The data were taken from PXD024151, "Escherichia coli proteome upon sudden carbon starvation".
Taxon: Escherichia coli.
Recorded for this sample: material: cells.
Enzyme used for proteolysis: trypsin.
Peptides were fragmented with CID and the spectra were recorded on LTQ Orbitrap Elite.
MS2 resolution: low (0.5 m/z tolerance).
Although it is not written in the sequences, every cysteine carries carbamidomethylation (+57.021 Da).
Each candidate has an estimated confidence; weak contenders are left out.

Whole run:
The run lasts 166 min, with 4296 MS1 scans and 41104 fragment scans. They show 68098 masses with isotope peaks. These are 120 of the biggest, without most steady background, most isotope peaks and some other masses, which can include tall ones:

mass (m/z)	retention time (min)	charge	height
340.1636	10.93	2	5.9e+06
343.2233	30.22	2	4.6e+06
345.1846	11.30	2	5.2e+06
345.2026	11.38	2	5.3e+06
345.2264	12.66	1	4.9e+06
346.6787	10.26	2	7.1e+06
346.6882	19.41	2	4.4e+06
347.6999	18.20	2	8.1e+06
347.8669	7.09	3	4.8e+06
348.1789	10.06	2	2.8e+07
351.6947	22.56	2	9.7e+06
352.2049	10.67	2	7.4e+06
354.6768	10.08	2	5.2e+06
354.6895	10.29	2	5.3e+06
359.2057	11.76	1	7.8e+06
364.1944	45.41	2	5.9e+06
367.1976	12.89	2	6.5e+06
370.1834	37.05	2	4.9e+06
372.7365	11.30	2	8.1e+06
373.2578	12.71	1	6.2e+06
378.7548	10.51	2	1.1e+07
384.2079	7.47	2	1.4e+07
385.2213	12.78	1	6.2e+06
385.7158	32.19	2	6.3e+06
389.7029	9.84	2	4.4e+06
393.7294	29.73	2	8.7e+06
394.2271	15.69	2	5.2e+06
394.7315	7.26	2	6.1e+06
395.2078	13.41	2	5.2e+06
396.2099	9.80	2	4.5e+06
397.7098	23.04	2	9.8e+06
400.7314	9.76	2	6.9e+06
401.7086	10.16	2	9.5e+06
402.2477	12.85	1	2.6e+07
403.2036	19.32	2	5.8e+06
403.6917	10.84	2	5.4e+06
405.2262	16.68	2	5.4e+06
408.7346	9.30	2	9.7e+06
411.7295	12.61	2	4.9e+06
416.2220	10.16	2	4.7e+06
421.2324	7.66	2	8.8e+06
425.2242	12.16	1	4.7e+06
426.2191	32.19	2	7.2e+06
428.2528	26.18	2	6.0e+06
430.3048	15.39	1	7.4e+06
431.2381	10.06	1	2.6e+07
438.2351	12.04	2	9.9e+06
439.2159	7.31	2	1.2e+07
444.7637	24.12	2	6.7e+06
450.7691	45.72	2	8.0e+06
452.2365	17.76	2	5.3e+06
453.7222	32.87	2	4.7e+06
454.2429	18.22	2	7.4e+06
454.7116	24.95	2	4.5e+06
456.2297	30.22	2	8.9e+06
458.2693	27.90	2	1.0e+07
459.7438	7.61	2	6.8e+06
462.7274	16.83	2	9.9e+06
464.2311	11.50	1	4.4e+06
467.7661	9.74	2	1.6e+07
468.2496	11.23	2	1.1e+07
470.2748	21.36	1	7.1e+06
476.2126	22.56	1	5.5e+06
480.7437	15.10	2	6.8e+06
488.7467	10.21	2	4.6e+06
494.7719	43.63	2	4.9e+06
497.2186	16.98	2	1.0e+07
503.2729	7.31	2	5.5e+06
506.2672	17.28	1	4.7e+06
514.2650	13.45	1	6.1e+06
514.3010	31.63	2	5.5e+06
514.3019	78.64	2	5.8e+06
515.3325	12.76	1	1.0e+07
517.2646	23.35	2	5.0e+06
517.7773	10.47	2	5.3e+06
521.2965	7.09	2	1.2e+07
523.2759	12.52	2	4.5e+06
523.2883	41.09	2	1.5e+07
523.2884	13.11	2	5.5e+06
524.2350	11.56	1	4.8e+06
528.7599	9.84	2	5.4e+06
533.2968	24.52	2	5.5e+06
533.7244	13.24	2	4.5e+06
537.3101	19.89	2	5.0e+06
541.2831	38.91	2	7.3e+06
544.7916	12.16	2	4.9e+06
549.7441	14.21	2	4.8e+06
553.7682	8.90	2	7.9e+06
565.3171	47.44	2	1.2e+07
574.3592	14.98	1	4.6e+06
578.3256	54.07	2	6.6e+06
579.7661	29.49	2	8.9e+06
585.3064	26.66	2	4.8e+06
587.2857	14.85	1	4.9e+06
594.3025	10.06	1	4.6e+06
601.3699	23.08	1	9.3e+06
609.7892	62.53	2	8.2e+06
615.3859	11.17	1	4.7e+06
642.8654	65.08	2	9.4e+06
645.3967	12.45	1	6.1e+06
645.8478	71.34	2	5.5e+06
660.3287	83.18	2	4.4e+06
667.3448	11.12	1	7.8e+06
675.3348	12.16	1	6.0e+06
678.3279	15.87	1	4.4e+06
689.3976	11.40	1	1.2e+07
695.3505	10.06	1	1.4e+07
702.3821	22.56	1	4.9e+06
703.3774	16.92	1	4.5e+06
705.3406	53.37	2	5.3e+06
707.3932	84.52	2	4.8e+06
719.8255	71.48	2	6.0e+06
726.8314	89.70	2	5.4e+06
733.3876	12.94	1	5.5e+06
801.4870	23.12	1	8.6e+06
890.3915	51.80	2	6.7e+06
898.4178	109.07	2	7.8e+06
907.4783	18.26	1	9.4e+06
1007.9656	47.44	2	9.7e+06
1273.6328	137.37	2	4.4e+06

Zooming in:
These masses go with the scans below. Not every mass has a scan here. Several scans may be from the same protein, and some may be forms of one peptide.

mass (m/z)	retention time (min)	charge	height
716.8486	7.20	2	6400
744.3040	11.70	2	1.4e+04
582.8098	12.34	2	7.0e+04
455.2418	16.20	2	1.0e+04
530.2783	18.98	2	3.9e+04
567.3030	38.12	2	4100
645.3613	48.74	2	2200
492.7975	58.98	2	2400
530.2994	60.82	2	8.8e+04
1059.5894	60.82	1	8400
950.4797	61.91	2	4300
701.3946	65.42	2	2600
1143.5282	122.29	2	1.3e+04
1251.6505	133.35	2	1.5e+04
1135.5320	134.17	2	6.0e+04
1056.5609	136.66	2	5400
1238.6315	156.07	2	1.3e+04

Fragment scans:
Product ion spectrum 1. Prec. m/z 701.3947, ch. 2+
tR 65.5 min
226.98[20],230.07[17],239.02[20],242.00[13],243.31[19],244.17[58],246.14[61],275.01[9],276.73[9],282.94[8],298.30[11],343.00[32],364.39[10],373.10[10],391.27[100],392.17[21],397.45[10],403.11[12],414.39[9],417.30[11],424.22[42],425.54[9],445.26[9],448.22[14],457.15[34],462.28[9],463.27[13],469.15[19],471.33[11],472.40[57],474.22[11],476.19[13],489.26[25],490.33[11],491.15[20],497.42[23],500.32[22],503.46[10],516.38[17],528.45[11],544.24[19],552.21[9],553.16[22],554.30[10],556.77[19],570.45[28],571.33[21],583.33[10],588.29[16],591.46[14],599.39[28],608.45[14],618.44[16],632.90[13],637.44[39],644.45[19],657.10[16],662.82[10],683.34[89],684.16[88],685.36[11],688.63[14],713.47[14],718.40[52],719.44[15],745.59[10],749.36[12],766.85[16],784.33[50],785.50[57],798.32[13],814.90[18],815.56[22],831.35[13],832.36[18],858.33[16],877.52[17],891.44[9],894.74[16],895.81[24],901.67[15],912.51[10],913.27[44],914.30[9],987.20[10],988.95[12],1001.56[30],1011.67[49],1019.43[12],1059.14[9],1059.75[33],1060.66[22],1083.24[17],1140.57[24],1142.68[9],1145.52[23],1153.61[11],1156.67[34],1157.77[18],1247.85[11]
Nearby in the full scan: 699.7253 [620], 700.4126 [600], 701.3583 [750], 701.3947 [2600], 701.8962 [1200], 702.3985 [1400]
Peaks accounted for: 391.27: b3, 246.14: y2, 244.17: b2, 784.33: y7, 1011.67: y9, 913.27: b8, 457.15: y8++, 1156.67: b10, 489.26: y4, 392.17: b3 iso1, 226.98: b2-NH3, 1157.77: b10 iso1, 618.44: b5, 588.29: y5, 471.33: y4-H2O, 912.51: y8, 373.10: b3-H2O, 914.30: b8 iso1, 462.28: a4
Possible peptides:
#1 DQFVQPVVKDVK (prob. 0.99)

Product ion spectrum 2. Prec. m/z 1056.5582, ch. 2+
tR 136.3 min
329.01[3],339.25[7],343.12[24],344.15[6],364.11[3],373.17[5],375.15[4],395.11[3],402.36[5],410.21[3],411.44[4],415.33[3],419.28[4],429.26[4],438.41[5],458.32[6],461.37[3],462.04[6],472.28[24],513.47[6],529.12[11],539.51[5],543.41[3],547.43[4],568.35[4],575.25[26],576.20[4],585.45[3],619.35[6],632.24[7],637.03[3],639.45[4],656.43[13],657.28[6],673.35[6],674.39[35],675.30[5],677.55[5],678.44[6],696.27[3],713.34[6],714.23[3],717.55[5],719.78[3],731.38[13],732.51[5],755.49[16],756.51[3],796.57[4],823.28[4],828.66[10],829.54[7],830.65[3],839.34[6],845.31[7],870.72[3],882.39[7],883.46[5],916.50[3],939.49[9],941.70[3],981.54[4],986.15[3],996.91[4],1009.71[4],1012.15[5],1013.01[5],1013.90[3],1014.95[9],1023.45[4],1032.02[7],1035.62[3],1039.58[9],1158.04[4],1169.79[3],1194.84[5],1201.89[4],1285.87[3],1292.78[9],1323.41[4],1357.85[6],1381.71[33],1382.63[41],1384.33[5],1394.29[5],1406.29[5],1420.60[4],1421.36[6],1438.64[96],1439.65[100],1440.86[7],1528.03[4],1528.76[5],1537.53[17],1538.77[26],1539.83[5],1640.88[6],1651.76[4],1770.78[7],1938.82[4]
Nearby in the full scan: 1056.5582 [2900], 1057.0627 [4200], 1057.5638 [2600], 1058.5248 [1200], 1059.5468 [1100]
Peaks accounted for: 1439.65: y14 iso1, 1438.64: y14, 674.39: b6, 1381.71: y13, 575.25: b5, 472.28: y4, 343.12: y3, 1537.53: y15, 755.49: y7, 731.38: b7, 656.43: b6-H2O, 529.12: y10++, 828.66: b8, 1039.58: b10-NH3 or y10-NH3, 1357.85: b13, 713.34: b7-H2O, 1640.88: b16, 732.51: b7 iso1, 675.30: b6 iso1, 568.35: y5-NH3, 375.15: b3, 547.43: a5, 576.20: b5 iso1, 1420.60: y14-H2O, 756.51: y7 iso1
Possible peptides:
#1 VFQSLVGPDLDADGLLEPAR (prob. 0.99)

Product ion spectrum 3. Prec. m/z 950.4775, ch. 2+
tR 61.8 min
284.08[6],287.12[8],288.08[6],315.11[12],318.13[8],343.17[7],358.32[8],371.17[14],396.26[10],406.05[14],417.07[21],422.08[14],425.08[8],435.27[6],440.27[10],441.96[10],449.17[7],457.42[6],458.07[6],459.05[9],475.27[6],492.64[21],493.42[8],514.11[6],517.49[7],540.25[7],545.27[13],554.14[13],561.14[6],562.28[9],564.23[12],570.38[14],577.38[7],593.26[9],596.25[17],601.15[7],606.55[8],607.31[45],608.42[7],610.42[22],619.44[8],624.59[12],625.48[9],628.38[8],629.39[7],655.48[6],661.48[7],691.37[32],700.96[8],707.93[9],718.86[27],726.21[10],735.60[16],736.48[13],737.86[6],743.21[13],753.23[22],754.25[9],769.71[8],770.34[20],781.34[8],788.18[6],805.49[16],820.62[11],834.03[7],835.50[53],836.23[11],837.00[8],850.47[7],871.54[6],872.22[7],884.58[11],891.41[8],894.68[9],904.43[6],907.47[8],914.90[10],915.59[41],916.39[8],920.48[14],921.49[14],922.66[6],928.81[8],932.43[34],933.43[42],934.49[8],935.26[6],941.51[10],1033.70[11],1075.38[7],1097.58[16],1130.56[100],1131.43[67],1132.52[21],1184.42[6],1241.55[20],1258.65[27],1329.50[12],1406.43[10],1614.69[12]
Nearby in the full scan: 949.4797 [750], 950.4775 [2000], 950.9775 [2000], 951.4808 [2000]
Peaks accounted for: 1130.56: y9, 1131.43: y9 iso1, 691.37: y5, 1258.65: y10, 770.34: b8, 920.48: y7, 440.27: b5-NH3, 941.51: p-H2O++, 517.49: y8++, 343.17: b4
Possible peptides:
#1 TVAANNAQPLTQDQCLR (prob. 0.99)

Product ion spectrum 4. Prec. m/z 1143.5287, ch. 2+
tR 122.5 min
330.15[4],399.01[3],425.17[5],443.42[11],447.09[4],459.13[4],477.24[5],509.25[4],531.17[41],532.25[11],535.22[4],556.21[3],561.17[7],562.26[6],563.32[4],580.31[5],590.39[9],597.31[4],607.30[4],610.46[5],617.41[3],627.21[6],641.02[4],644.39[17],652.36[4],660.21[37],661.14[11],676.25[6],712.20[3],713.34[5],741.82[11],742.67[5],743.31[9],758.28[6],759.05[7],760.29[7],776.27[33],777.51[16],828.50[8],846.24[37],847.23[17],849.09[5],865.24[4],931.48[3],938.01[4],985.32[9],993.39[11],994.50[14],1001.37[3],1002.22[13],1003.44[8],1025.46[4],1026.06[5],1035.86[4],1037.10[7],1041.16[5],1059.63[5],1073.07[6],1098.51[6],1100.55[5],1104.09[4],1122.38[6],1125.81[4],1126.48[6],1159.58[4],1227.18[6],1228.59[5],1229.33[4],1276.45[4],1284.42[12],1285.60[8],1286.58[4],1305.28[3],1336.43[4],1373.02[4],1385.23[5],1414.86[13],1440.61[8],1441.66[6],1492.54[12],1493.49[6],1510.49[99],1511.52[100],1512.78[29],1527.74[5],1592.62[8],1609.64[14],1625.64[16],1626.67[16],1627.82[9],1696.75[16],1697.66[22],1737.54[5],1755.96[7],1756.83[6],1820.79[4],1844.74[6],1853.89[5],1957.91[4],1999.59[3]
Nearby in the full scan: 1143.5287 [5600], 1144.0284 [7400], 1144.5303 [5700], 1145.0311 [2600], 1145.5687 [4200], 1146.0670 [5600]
Peaks accounted for: 1511.52: y14 iso1, 1510.49: y14, 531.17: y5, 846.24: y8, 660.21: y6, 776.27: b7, 847.23: y8 iso1, 644.39: b6-NH3, 1625.64: y15, 1696.75: y16, 1609.64: b15-NH3, 1002.22: b9, 1492.54: y14-H2O, 1284.42: y12, 993.39: y9, 532.25: y5 iso1, 590.39: b5, 985.32: b9-NH3, 1440.61: b13, 1285.60: y12 iso1, 758.28: b7-H2O, 1441.66: b13 iso1, 1122.38: y10-H2O, 425.17: b4-H2O, 1737.54: b16-H2O, 1276.45: b12-NH3, 1035.86: y19++, 330.15: b3
Possible peptides:
#1 TNNLM(ox)ADPEGSFFSVEGGEIR (prob. 0.99)

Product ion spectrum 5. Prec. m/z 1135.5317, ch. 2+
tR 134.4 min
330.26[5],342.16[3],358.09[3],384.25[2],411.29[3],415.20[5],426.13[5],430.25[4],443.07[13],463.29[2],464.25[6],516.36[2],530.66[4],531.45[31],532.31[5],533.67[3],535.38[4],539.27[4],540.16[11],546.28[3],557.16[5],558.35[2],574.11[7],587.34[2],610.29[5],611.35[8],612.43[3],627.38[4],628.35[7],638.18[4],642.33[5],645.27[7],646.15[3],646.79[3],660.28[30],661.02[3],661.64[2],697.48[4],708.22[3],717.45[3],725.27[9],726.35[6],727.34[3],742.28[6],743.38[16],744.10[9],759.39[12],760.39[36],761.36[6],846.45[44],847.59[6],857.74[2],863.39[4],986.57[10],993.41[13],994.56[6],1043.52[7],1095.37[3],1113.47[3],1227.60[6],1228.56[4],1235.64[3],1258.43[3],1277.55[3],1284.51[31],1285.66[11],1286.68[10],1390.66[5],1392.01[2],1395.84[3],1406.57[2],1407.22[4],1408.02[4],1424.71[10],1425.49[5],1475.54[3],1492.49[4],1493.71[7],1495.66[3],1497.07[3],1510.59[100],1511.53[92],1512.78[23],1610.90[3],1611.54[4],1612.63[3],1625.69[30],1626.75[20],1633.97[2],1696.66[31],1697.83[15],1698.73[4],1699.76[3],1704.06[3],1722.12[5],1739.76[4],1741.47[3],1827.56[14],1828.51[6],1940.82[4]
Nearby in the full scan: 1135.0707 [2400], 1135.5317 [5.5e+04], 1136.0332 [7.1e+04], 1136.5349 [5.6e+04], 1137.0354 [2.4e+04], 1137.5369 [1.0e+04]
Relative to scan 4, the neutral mass is about 15.99 Da lighter. Recurring here: scan 4's y5, y6, y8, y9, y12, y14, y15 and y16. Moved by the same mass: scan 4's b5 to 574.11, b7 to 760.39, b9 to 986.57, b13 to 1424.71.
Peaks accounted for: 1510.59: y14, 846.45: y8, 760.39: b7, 531.45: y5, 1284.51: y12, 1696.66: y16, 1625.69: y15, 660.28: y6, 1626.75: y15 iso1, 743.38: b7-NH3, 1697.83: y16 iso1, 1827.56: y17, 993.41: y9, 443.07: b4, 759.39: y7, 1285.66: y12 iso1, 1424.71: b13, 986.57: b9, 574.11: b5, 628.35: b6-NH3, 645.27: b6, 1043.52: b10, 1828.51: y17 iso1, 847.59: y8 iso1, 994.56: y9 iso1, 1227.60: y11, 761.36: b7 iso1, 532.31: y5 iso1, 557.16: b5-NH3, 426.13: b4-NH3, 642.33: y6-H2O, 415.20: a4, 330.26: b3, 1940.82: y18, 1228.56: y11 iso1, 1739.76: b16, 627.38: b6-H2O, 646.15: b6 iso1, 1113.47: b11-NH3, 546.28: a5, 1277.55: b12, 1406.57: b13-H2O, 558.35: b5-NH3 iso1
Possible peptides:
#1 TNNLMADPEGSFFSVEGGEIR (prob. 0.99)

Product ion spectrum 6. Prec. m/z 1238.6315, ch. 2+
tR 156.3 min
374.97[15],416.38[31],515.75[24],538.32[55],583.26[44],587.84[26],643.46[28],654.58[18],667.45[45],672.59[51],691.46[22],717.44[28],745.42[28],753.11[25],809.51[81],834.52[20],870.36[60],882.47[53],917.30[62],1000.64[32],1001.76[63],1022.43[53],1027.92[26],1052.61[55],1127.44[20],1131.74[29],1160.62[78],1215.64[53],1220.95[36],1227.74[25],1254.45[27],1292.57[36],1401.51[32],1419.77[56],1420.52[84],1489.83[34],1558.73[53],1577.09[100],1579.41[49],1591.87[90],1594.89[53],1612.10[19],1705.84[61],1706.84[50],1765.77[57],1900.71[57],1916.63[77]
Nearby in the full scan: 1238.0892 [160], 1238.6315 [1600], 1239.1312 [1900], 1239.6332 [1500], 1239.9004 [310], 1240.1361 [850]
Peaks accounted for: 1577.09: y15, 1705.84: y16, 1052.61: y20++, 882.47: b9-H2O, 672.59: b7, 1706.84: y16 iso1, 1489.83: y14, 1000.64: y9, 1131.74: y10, 745.42: y14++, 654.58: b7-H2O
Possible peptides:
#1 VDTGSVLVESAGETMNNIVNAVTR (prob. 0.90)

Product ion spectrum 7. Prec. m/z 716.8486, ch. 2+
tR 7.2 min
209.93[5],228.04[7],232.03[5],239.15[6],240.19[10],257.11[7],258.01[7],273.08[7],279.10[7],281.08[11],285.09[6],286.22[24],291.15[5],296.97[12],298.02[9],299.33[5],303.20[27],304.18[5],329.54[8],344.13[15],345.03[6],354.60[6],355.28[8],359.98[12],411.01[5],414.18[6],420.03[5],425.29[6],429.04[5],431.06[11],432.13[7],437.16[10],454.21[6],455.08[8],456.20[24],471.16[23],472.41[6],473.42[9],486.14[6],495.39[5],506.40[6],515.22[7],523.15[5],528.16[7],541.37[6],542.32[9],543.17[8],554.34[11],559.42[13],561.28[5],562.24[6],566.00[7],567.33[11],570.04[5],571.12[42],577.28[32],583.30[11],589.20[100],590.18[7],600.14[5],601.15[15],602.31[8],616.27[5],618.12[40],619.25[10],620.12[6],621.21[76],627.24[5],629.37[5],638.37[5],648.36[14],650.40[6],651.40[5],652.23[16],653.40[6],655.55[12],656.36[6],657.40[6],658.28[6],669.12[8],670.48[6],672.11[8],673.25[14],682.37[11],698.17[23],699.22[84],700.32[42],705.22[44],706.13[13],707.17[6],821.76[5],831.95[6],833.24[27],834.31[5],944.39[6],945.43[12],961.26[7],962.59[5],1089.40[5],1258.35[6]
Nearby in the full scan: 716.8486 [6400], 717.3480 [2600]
Peaks accounted for: 705.22: y6, 833.24: y7, 303.20: y2, 286.22: y2-NH3, 344.13: b4, 648.36: y5, 673.25: y12++, 706.13: y6 iso1, 583.30: b6-NH3, 455.08: b5-NH3, 273.08: b3, 454.21: b5-H2O, 414.18: y3-H2O, 285.09: y2-H2O, 944.39: y8-NH3, 600.14: b6, 834.31: y7 iso1, 1089.40: y9, 561.28: y4
Possible peptides:
#1 SANAQQKGSEEQR (prob. 0.99)

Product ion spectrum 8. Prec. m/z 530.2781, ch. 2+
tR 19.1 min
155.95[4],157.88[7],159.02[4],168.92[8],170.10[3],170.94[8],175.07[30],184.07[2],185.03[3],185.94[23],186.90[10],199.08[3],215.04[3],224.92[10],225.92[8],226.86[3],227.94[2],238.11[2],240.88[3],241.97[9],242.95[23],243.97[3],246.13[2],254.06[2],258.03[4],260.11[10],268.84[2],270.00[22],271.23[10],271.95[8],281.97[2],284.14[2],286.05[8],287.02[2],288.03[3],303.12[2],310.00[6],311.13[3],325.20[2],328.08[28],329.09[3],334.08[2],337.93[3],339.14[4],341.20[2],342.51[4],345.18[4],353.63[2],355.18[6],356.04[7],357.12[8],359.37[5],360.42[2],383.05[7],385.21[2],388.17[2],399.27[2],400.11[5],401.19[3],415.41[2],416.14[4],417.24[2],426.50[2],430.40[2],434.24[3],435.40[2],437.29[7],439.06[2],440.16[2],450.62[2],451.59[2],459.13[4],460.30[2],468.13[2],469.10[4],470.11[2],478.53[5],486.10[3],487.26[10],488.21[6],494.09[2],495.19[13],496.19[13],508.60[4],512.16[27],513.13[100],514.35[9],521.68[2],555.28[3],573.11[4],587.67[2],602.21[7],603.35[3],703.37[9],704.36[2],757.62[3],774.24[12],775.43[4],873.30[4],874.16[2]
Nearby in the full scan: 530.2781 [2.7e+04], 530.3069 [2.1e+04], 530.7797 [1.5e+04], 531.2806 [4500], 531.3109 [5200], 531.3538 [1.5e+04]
Peaks accounted for: 175.07: y1, 774.24: y7, 487.26: y4, 703.37: y6, 286.05: b3, 168.92: b2-H2O, 357.12: b4, 602.21: y5, 400.11: y3, 775.43: y7 iso1, 339.14: b4-H2O, 258.03: a3, 573.11: b6, 555.28: b6-H2O, 603.35: y5 iso1, 440.16: b5-H2O, 704.36: y6 iso1
Possible peptides:
#1 GEVATDSKPR (prob. 0.99)

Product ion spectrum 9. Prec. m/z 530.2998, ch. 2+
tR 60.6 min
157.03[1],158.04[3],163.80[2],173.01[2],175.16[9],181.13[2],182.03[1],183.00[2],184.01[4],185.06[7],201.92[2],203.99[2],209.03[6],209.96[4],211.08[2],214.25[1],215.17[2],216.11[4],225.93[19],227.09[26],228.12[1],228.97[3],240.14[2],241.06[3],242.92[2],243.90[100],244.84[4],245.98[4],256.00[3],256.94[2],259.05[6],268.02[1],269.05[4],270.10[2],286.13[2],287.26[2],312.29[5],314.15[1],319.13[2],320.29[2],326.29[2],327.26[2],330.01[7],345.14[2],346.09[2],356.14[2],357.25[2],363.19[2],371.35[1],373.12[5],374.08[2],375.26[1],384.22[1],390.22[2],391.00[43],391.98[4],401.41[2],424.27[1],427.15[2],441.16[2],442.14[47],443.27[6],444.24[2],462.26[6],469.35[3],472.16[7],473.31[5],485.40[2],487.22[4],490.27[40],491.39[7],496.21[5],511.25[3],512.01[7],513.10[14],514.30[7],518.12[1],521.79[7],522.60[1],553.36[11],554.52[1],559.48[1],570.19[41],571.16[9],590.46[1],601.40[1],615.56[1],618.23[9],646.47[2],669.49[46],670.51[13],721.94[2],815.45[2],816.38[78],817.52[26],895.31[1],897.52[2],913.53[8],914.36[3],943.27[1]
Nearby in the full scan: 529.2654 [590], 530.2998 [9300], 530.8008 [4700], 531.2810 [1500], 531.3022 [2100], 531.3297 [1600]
Relative to scan 1, this peptide measures about 342.19 Da lighter. The peaks in common include scan 1's b2, b3, b5 and b8. Moved by the same mass: scan 1's y7 to 442.14 (y4 here), y8 to 570.19 (y5 here), y9 to 669.49 (y6 here).
Peaks accounted for: 243.90: b2, 816.38: y7, 442.14: y4, 669.49: y6, 391.00: b3, 570.19: y5, 490.27: b4, 817.52: y7 iso1, 227.09: b2-NH3, 225.93: b2-H2O, 670.51: y6 iso1, 553.36: y5-NH3, 618.23: b5, 571.16: y5 iso1, 913.53: b8, 472.16: b4-H2O, 491.39: b4 iso1, 443.27: y4 iso1, 373.12: b3-H2O, 391.98: b3 iso1, 216.11: a2, 228.97: y2-NH3, 914.36: b8 iso1, 554.52: y5-NH3 iso1
Possible peptides:
#1 DQFVQPVVK (prob. 0.99)

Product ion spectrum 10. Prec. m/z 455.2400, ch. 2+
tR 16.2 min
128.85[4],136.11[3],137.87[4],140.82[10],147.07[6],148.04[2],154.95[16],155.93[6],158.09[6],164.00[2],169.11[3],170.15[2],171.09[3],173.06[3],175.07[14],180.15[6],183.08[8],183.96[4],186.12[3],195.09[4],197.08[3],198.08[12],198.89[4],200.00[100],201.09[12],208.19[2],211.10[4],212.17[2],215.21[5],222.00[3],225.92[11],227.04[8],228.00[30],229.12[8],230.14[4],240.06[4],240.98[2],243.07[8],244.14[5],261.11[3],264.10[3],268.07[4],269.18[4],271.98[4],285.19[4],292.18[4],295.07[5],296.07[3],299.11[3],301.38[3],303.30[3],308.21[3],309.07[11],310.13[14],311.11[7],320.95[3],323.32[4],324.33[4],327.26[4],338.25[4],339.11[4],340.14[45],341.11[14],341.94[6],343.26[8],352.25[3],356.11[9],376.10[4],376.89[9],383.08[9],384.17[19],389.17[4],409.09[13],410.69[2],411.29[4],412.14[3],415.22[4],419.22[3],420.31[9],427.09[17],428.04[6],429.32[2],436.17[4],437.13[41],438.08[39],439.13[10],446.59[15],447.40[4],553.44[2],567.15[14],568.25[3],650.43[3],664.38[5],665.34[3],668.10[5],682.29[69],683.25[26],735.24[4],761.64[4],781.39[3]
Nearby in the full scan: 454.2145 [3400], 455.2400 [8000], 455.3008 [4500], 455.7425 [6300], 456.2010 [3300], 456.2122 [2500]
Peaks accounted for: 200.00: a2, 682.29: y5, 228.00: b2, 683.25: y5 iso1, 567.15: y4, 310.13: y2, 147.07: y1, 136.11: Y immonium, 568.25: y4 iso1
Possible peptides:
#1 NIDEKYK (prob. 0.99)

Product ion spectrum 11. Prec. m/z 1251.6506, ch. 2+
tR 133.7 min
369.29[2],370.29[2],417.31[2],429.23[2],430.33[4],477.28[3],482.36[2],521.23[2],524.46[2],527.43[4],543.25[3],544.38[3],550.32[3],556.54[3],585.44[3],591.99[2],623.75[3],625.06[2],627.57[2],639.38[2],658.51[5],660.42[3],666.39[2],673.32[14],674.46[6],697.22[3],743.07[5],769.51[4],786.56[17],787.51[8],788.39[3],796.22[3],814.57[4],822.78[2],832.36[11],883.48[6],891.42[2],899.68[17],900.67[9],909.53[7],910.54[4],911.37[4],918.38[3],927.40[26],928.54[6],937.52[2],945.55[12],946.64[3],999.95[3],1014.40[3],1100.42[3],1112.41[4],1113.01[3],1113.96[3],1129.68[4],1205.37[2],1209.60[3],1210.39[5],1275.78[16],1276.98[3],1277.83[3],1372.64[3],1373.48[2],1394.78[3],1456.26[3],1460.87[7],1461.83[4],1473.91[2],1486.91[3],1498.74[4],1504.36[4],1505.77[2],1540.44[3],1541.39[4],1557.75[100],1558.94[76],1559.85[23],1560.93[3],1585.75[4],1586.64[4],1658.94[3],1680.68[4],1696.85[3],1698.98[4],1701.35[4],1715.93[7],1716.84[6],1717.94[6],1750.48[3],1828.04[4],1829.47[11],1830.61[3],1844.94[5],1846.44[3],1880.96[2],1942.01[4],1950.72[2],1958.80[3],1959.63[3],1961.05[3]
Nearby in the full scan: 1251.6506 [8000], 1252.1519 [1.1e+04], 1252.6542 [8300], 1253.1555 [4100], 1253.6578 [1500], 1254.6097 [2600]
Peaks accounted for: 1557.75: y14, 1558.94: y14 iso1, 927.40: b10-H2O, 899.68: y8, 786.56: y7, 1275.78: y11, 673.32: y6, 945.55: b10, 900.67: y8 iso1, 1715.93: y16, 1460.87: y13, 674.46: y6 iso1, 928.54: b10-H2O iso1, 1844.94: y17, 658.51: b7, 1461.83: y13 iso1, 1585.75: b16-H2O, 430.33: y4, 1828.04: y17-NH3, 527.43: y5-NH3, 1658.94: y15, 544.38: y5, 946.64: b10 iso1, 1209.60: b13-H2O, 543.25: b6, 1372.64: b14-H2O, 1373.48: b14-H2O iso1
Possible peptides:
#1 GSVAIDDEGTPGQYNVLIENGILK (prob. 0.99)

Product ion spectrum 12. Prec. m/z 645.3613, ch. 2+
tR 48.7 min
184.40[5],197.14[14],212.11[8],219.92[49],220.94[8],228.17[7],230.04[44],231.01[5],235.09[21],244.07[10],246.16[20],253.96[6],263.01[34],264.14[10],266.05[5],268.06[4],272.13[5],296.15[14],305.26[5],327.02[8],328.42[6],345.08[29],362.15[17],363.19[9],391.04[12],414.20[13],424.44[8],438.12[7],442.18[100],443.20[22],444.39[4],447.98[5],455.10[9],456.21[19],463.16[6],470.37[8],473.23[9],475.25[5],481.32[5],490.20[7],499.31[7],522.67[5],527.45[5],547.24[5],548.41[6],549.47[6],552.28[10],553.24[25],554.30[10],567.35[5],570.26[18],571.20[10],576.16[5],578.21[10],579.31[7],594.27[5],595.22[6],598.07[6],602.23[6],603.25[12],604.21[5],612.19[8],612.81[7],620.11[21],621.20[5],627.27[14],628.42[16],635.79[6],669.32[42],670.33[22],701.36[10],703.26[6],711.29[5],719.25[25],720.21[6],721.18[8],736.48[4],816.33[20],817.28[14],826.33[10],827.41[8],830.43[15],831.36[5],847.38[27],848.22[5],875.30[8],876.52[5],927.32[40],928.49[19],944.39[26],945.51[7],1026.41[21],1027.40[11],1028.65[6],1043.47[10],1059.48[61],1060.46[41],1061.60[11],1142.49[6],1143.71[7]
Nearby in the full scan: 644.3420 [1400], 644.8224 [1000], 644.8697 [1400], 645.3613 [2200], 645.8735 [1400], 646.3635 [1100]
Peaks accounted for: 442.18: y4, 230.04: b2, 1060.46: y9, 927.32: b8-H2O, 345.08: b3 or y3, 719.25: b6, 443.20: y4 iso1, 670.33: y6, 1026.41: b9-H2O, 620.11: b5, 246.16: y2, 928.49: b8-H2O iso1, 456.21: b4-NH3, 603.25: b5-NH3, 1061.60: y9 iso1, 701.36: b6-H2O, 1043.47: y9-NH3, 571.20: y5, 455.10: b4-H2O, 473.23: b4 or y8++, 212.11: b2-H2O, 228.17: y2-H2O, 720.21: b6 iso1, 602.23: b5-H2O, 621.20: b5 iso1, 604.21: b5-NH3 iso1
Possible peptides:
#1 TKDQFVQ(deam)PVVK (prob. 0.40)
#2 TKDQ(deam)FVQPVVK (prob. 0.05)
The site of the modification is ambiguous.

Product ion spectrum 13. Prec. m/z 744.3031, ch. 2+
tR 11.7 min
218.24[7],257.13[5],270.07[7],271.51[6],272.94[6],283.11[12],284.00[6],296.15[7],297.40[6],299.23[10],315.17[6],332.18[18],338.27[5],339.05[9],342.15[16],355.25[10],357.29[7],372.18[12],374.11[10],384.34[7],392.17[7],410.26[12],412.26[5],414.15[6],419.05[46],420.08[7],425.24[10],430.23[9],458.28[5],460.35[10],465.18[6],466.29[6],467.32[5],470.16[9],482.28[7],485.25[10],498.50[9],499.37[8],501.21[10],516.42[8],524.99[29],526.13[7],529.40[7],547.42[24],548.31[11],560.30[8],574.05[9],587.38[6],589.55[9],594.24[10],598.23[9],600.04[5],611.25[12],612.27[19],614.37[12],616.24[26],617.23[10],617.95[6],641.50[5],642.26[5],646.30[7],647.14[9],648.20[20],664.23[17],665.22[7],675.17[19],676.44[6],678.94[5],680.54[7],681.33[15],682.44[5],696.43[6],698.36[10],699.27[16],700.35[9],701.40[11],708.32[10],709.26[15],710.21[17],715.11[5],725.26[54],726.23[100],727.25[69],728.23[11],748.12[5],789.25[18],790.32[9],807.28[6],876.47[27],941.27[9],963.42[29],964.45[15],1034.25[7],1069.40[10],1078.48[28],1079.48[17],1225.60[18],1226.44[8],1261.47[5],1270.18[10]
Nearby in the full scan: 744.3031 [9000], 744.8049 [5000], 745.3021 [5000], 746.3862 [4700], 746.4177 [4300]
Peaks accounted for: 419.05: y4, 524.99: b4, 963.42: y9, 1078.48: y10, 876.47: y8, 547.42: y5, 675.17: y6, 612.27: b5, 789.25: y7, 332.18: y3, 1225.60: y11, 1079.48: y10 iso1, 699.27: b6, 964.45: y9 iso1, 681.33: b6-H2O, 410.26: b3, 548.31: y5 iso1, 594.24: b5-H2O, 1069.40: b9, 790.32: y7 iso1, 941.27: b8, 700.35: b6 iso1, 1226.44: y11 iso1, 482.28: y9++, 420.08: y4 iso1, 218.24: y2, 526.13: b4 iso1, 529.40: y5-H2O, 392.17: b3-H2O, 315.17: y3-NH3, 338.27: y6++, 682.44: b6-H2O iso1, 678.94: y12++
Possible peptides:
#1 MMM(ox)DSSNQQSNAK (prob. 0.85)
#2 MM(ox)MDSSNQQSNAK (prob. 0.10)
#3 M(ox)MMDSSNQQSNAK (prob. 0.05)
The site of the modification is ambiguous.

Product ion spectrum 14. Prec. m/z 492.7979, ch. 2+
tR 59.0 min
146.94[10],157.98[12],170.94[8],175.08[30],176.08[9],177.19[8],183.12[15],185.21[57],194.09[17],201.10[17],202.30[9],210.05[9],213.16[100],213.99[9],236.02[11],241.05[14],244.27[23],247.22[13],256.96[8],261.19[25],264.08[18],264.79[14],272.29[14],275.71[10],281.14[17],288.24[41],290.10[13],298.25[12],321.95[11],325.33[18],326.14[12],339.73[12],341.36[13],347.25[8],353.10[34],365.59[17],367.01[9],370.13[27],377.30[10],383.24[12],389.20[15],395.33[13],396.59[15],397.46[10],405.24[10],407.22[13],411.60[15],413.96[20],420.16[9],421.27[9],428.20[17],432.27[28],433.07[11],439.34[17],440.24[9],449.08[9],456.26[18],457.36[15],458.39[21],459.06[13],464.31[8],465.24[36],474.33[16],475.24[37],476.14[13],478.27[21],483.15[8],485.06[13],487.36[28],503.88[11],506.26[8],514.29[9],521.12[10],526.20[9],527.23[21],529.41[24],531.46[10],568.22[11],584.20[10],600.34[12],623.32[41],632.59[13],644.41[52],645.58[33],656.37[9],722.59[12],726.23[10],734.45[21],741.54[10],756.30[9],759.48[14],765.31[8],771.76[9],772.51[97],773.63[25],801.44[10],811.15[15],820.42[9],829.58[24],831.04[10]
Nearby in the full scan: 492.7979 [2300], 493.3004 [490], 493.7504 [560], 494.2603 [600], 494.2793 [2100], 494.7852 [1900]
Peaks accounted for: 213.16: b2, 772.51: y7, 185.21: a2, 644.41: y6, 288.24: y2, 175.08: y1, 773.63: y7 iso1, 529.41: y5, 458.39: y4, 527.23: b5, 456.26: b4
Possible peptides:
#1 LVQDAGIIR (prob. 0.99)

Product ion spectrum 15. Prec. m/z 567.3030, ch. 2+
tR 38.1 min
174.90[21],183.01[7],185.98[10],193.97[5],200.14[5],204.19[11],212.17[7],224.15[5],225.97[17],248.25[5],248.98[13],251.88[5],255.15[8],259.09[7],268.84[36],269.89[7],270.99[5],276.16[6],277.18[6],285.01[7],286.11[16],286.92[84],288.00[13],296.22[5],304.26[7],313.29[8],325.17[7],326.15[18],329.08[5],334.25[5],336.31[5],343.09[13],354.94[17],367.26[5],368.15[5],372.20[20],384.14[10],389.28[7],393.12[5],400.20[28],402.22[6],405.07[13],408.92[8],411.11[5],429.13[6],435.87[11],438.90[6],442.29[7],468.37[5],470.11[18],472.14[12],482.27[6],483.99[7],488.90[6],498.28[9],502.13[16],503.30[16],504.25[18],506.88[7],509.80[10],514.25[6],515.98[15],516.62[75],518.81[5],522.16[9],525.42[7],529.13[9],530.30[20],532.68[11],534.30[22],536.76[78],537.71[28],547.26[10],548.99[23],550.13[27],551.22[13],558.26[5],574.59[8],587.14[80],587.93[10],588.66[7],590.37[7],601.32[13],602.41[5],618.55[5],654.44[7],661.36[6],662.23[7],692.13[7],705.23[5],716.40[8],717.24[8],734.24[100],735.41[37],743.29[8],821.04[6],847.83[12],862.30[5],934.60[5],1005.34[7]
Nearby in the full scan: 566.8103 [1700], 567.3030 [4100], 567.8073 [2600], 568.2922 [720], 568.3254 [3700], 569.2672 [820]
Peaks accounted for: 734.24: y7, 286.92: b3, 587.14: y6, 735.41: y7 iso1, 268.84: b3-H2O, 400.20: b4, 515.98: y5, 204.19: y2, 185.98: y2-H2O, 509.80: y10++, 547.26: b5, 529.13: b5-H2O, 717.24: y7-NH3
Possible peptides:
#1 DGNIFAPSKGK (prob. 0.99)

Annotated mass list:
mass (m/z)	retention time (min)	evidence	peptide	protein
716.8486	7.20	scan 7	SANAQQKGSEEQR	fhuA
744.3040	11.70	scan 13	MMM(ox)DSSNQQSNAK (site uncertain)	tar
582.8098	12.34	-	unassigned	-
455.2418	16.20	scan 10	NIDEKYK	tar
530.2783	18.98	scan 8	GEVATDSKPR	sohB
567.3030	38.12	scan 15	DGNIFAPSKGK	fhuA
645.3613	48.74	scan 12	TKDQFVQ(deam)PVVK (only a guess)	osmE, if the peptide is right
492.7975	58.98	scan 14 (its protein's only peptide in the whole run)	LVQDAGIIR	tag (rests on one peptide)
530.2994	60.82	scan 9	DQFVQPVVK	osmE
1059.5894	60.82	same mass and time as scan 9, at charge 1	DQFVQPVVK	osmE
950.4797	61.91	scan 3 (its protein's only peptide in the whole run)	TVAANNAQPLTQDQCLR	yjeJ (rests on one peptide)
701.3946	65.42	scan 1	DQFVQPVVKDVK	osmE
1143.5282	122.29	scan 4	TNNLM(ox)ADPEGSFFSVEGGEIR	fhuA
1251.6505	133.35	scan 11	GSVAIDDEGTPGQYNVLIENGILK	tldD
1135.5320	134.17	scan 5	TNNLMADPEGSFFSVEGGEIR	fhuA
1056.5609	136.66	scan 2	VFQSLVGPDLDADGLLEPAR	rsmJ
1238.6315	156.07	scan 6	VDTGSVLVESAGETMNNIVNAVTR	tar

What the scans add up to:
- Scans 1 and 9: 2 peptides of Osmotically-inducible putative lipoprotein OsmE (osmE, P0ADB2). These scans cover residues 29-40 of its 112 residues. Scan 12 may belong here too.
- Scans 4, 5, 7 and 15: 3 peptides of Ferrichrome outer membrane transporter/phage receptor (fhuA, P06971). These scans cover residues 233-245, 542-552 and 579-599 of its 747 residues.
- Scans 6, 10 and 13: 3 peptides of Methyl-accepting chemotaxis protein II (tar, P07017). These scans cover residues 74-86, 122-128 and 426-449 of its 553 residues.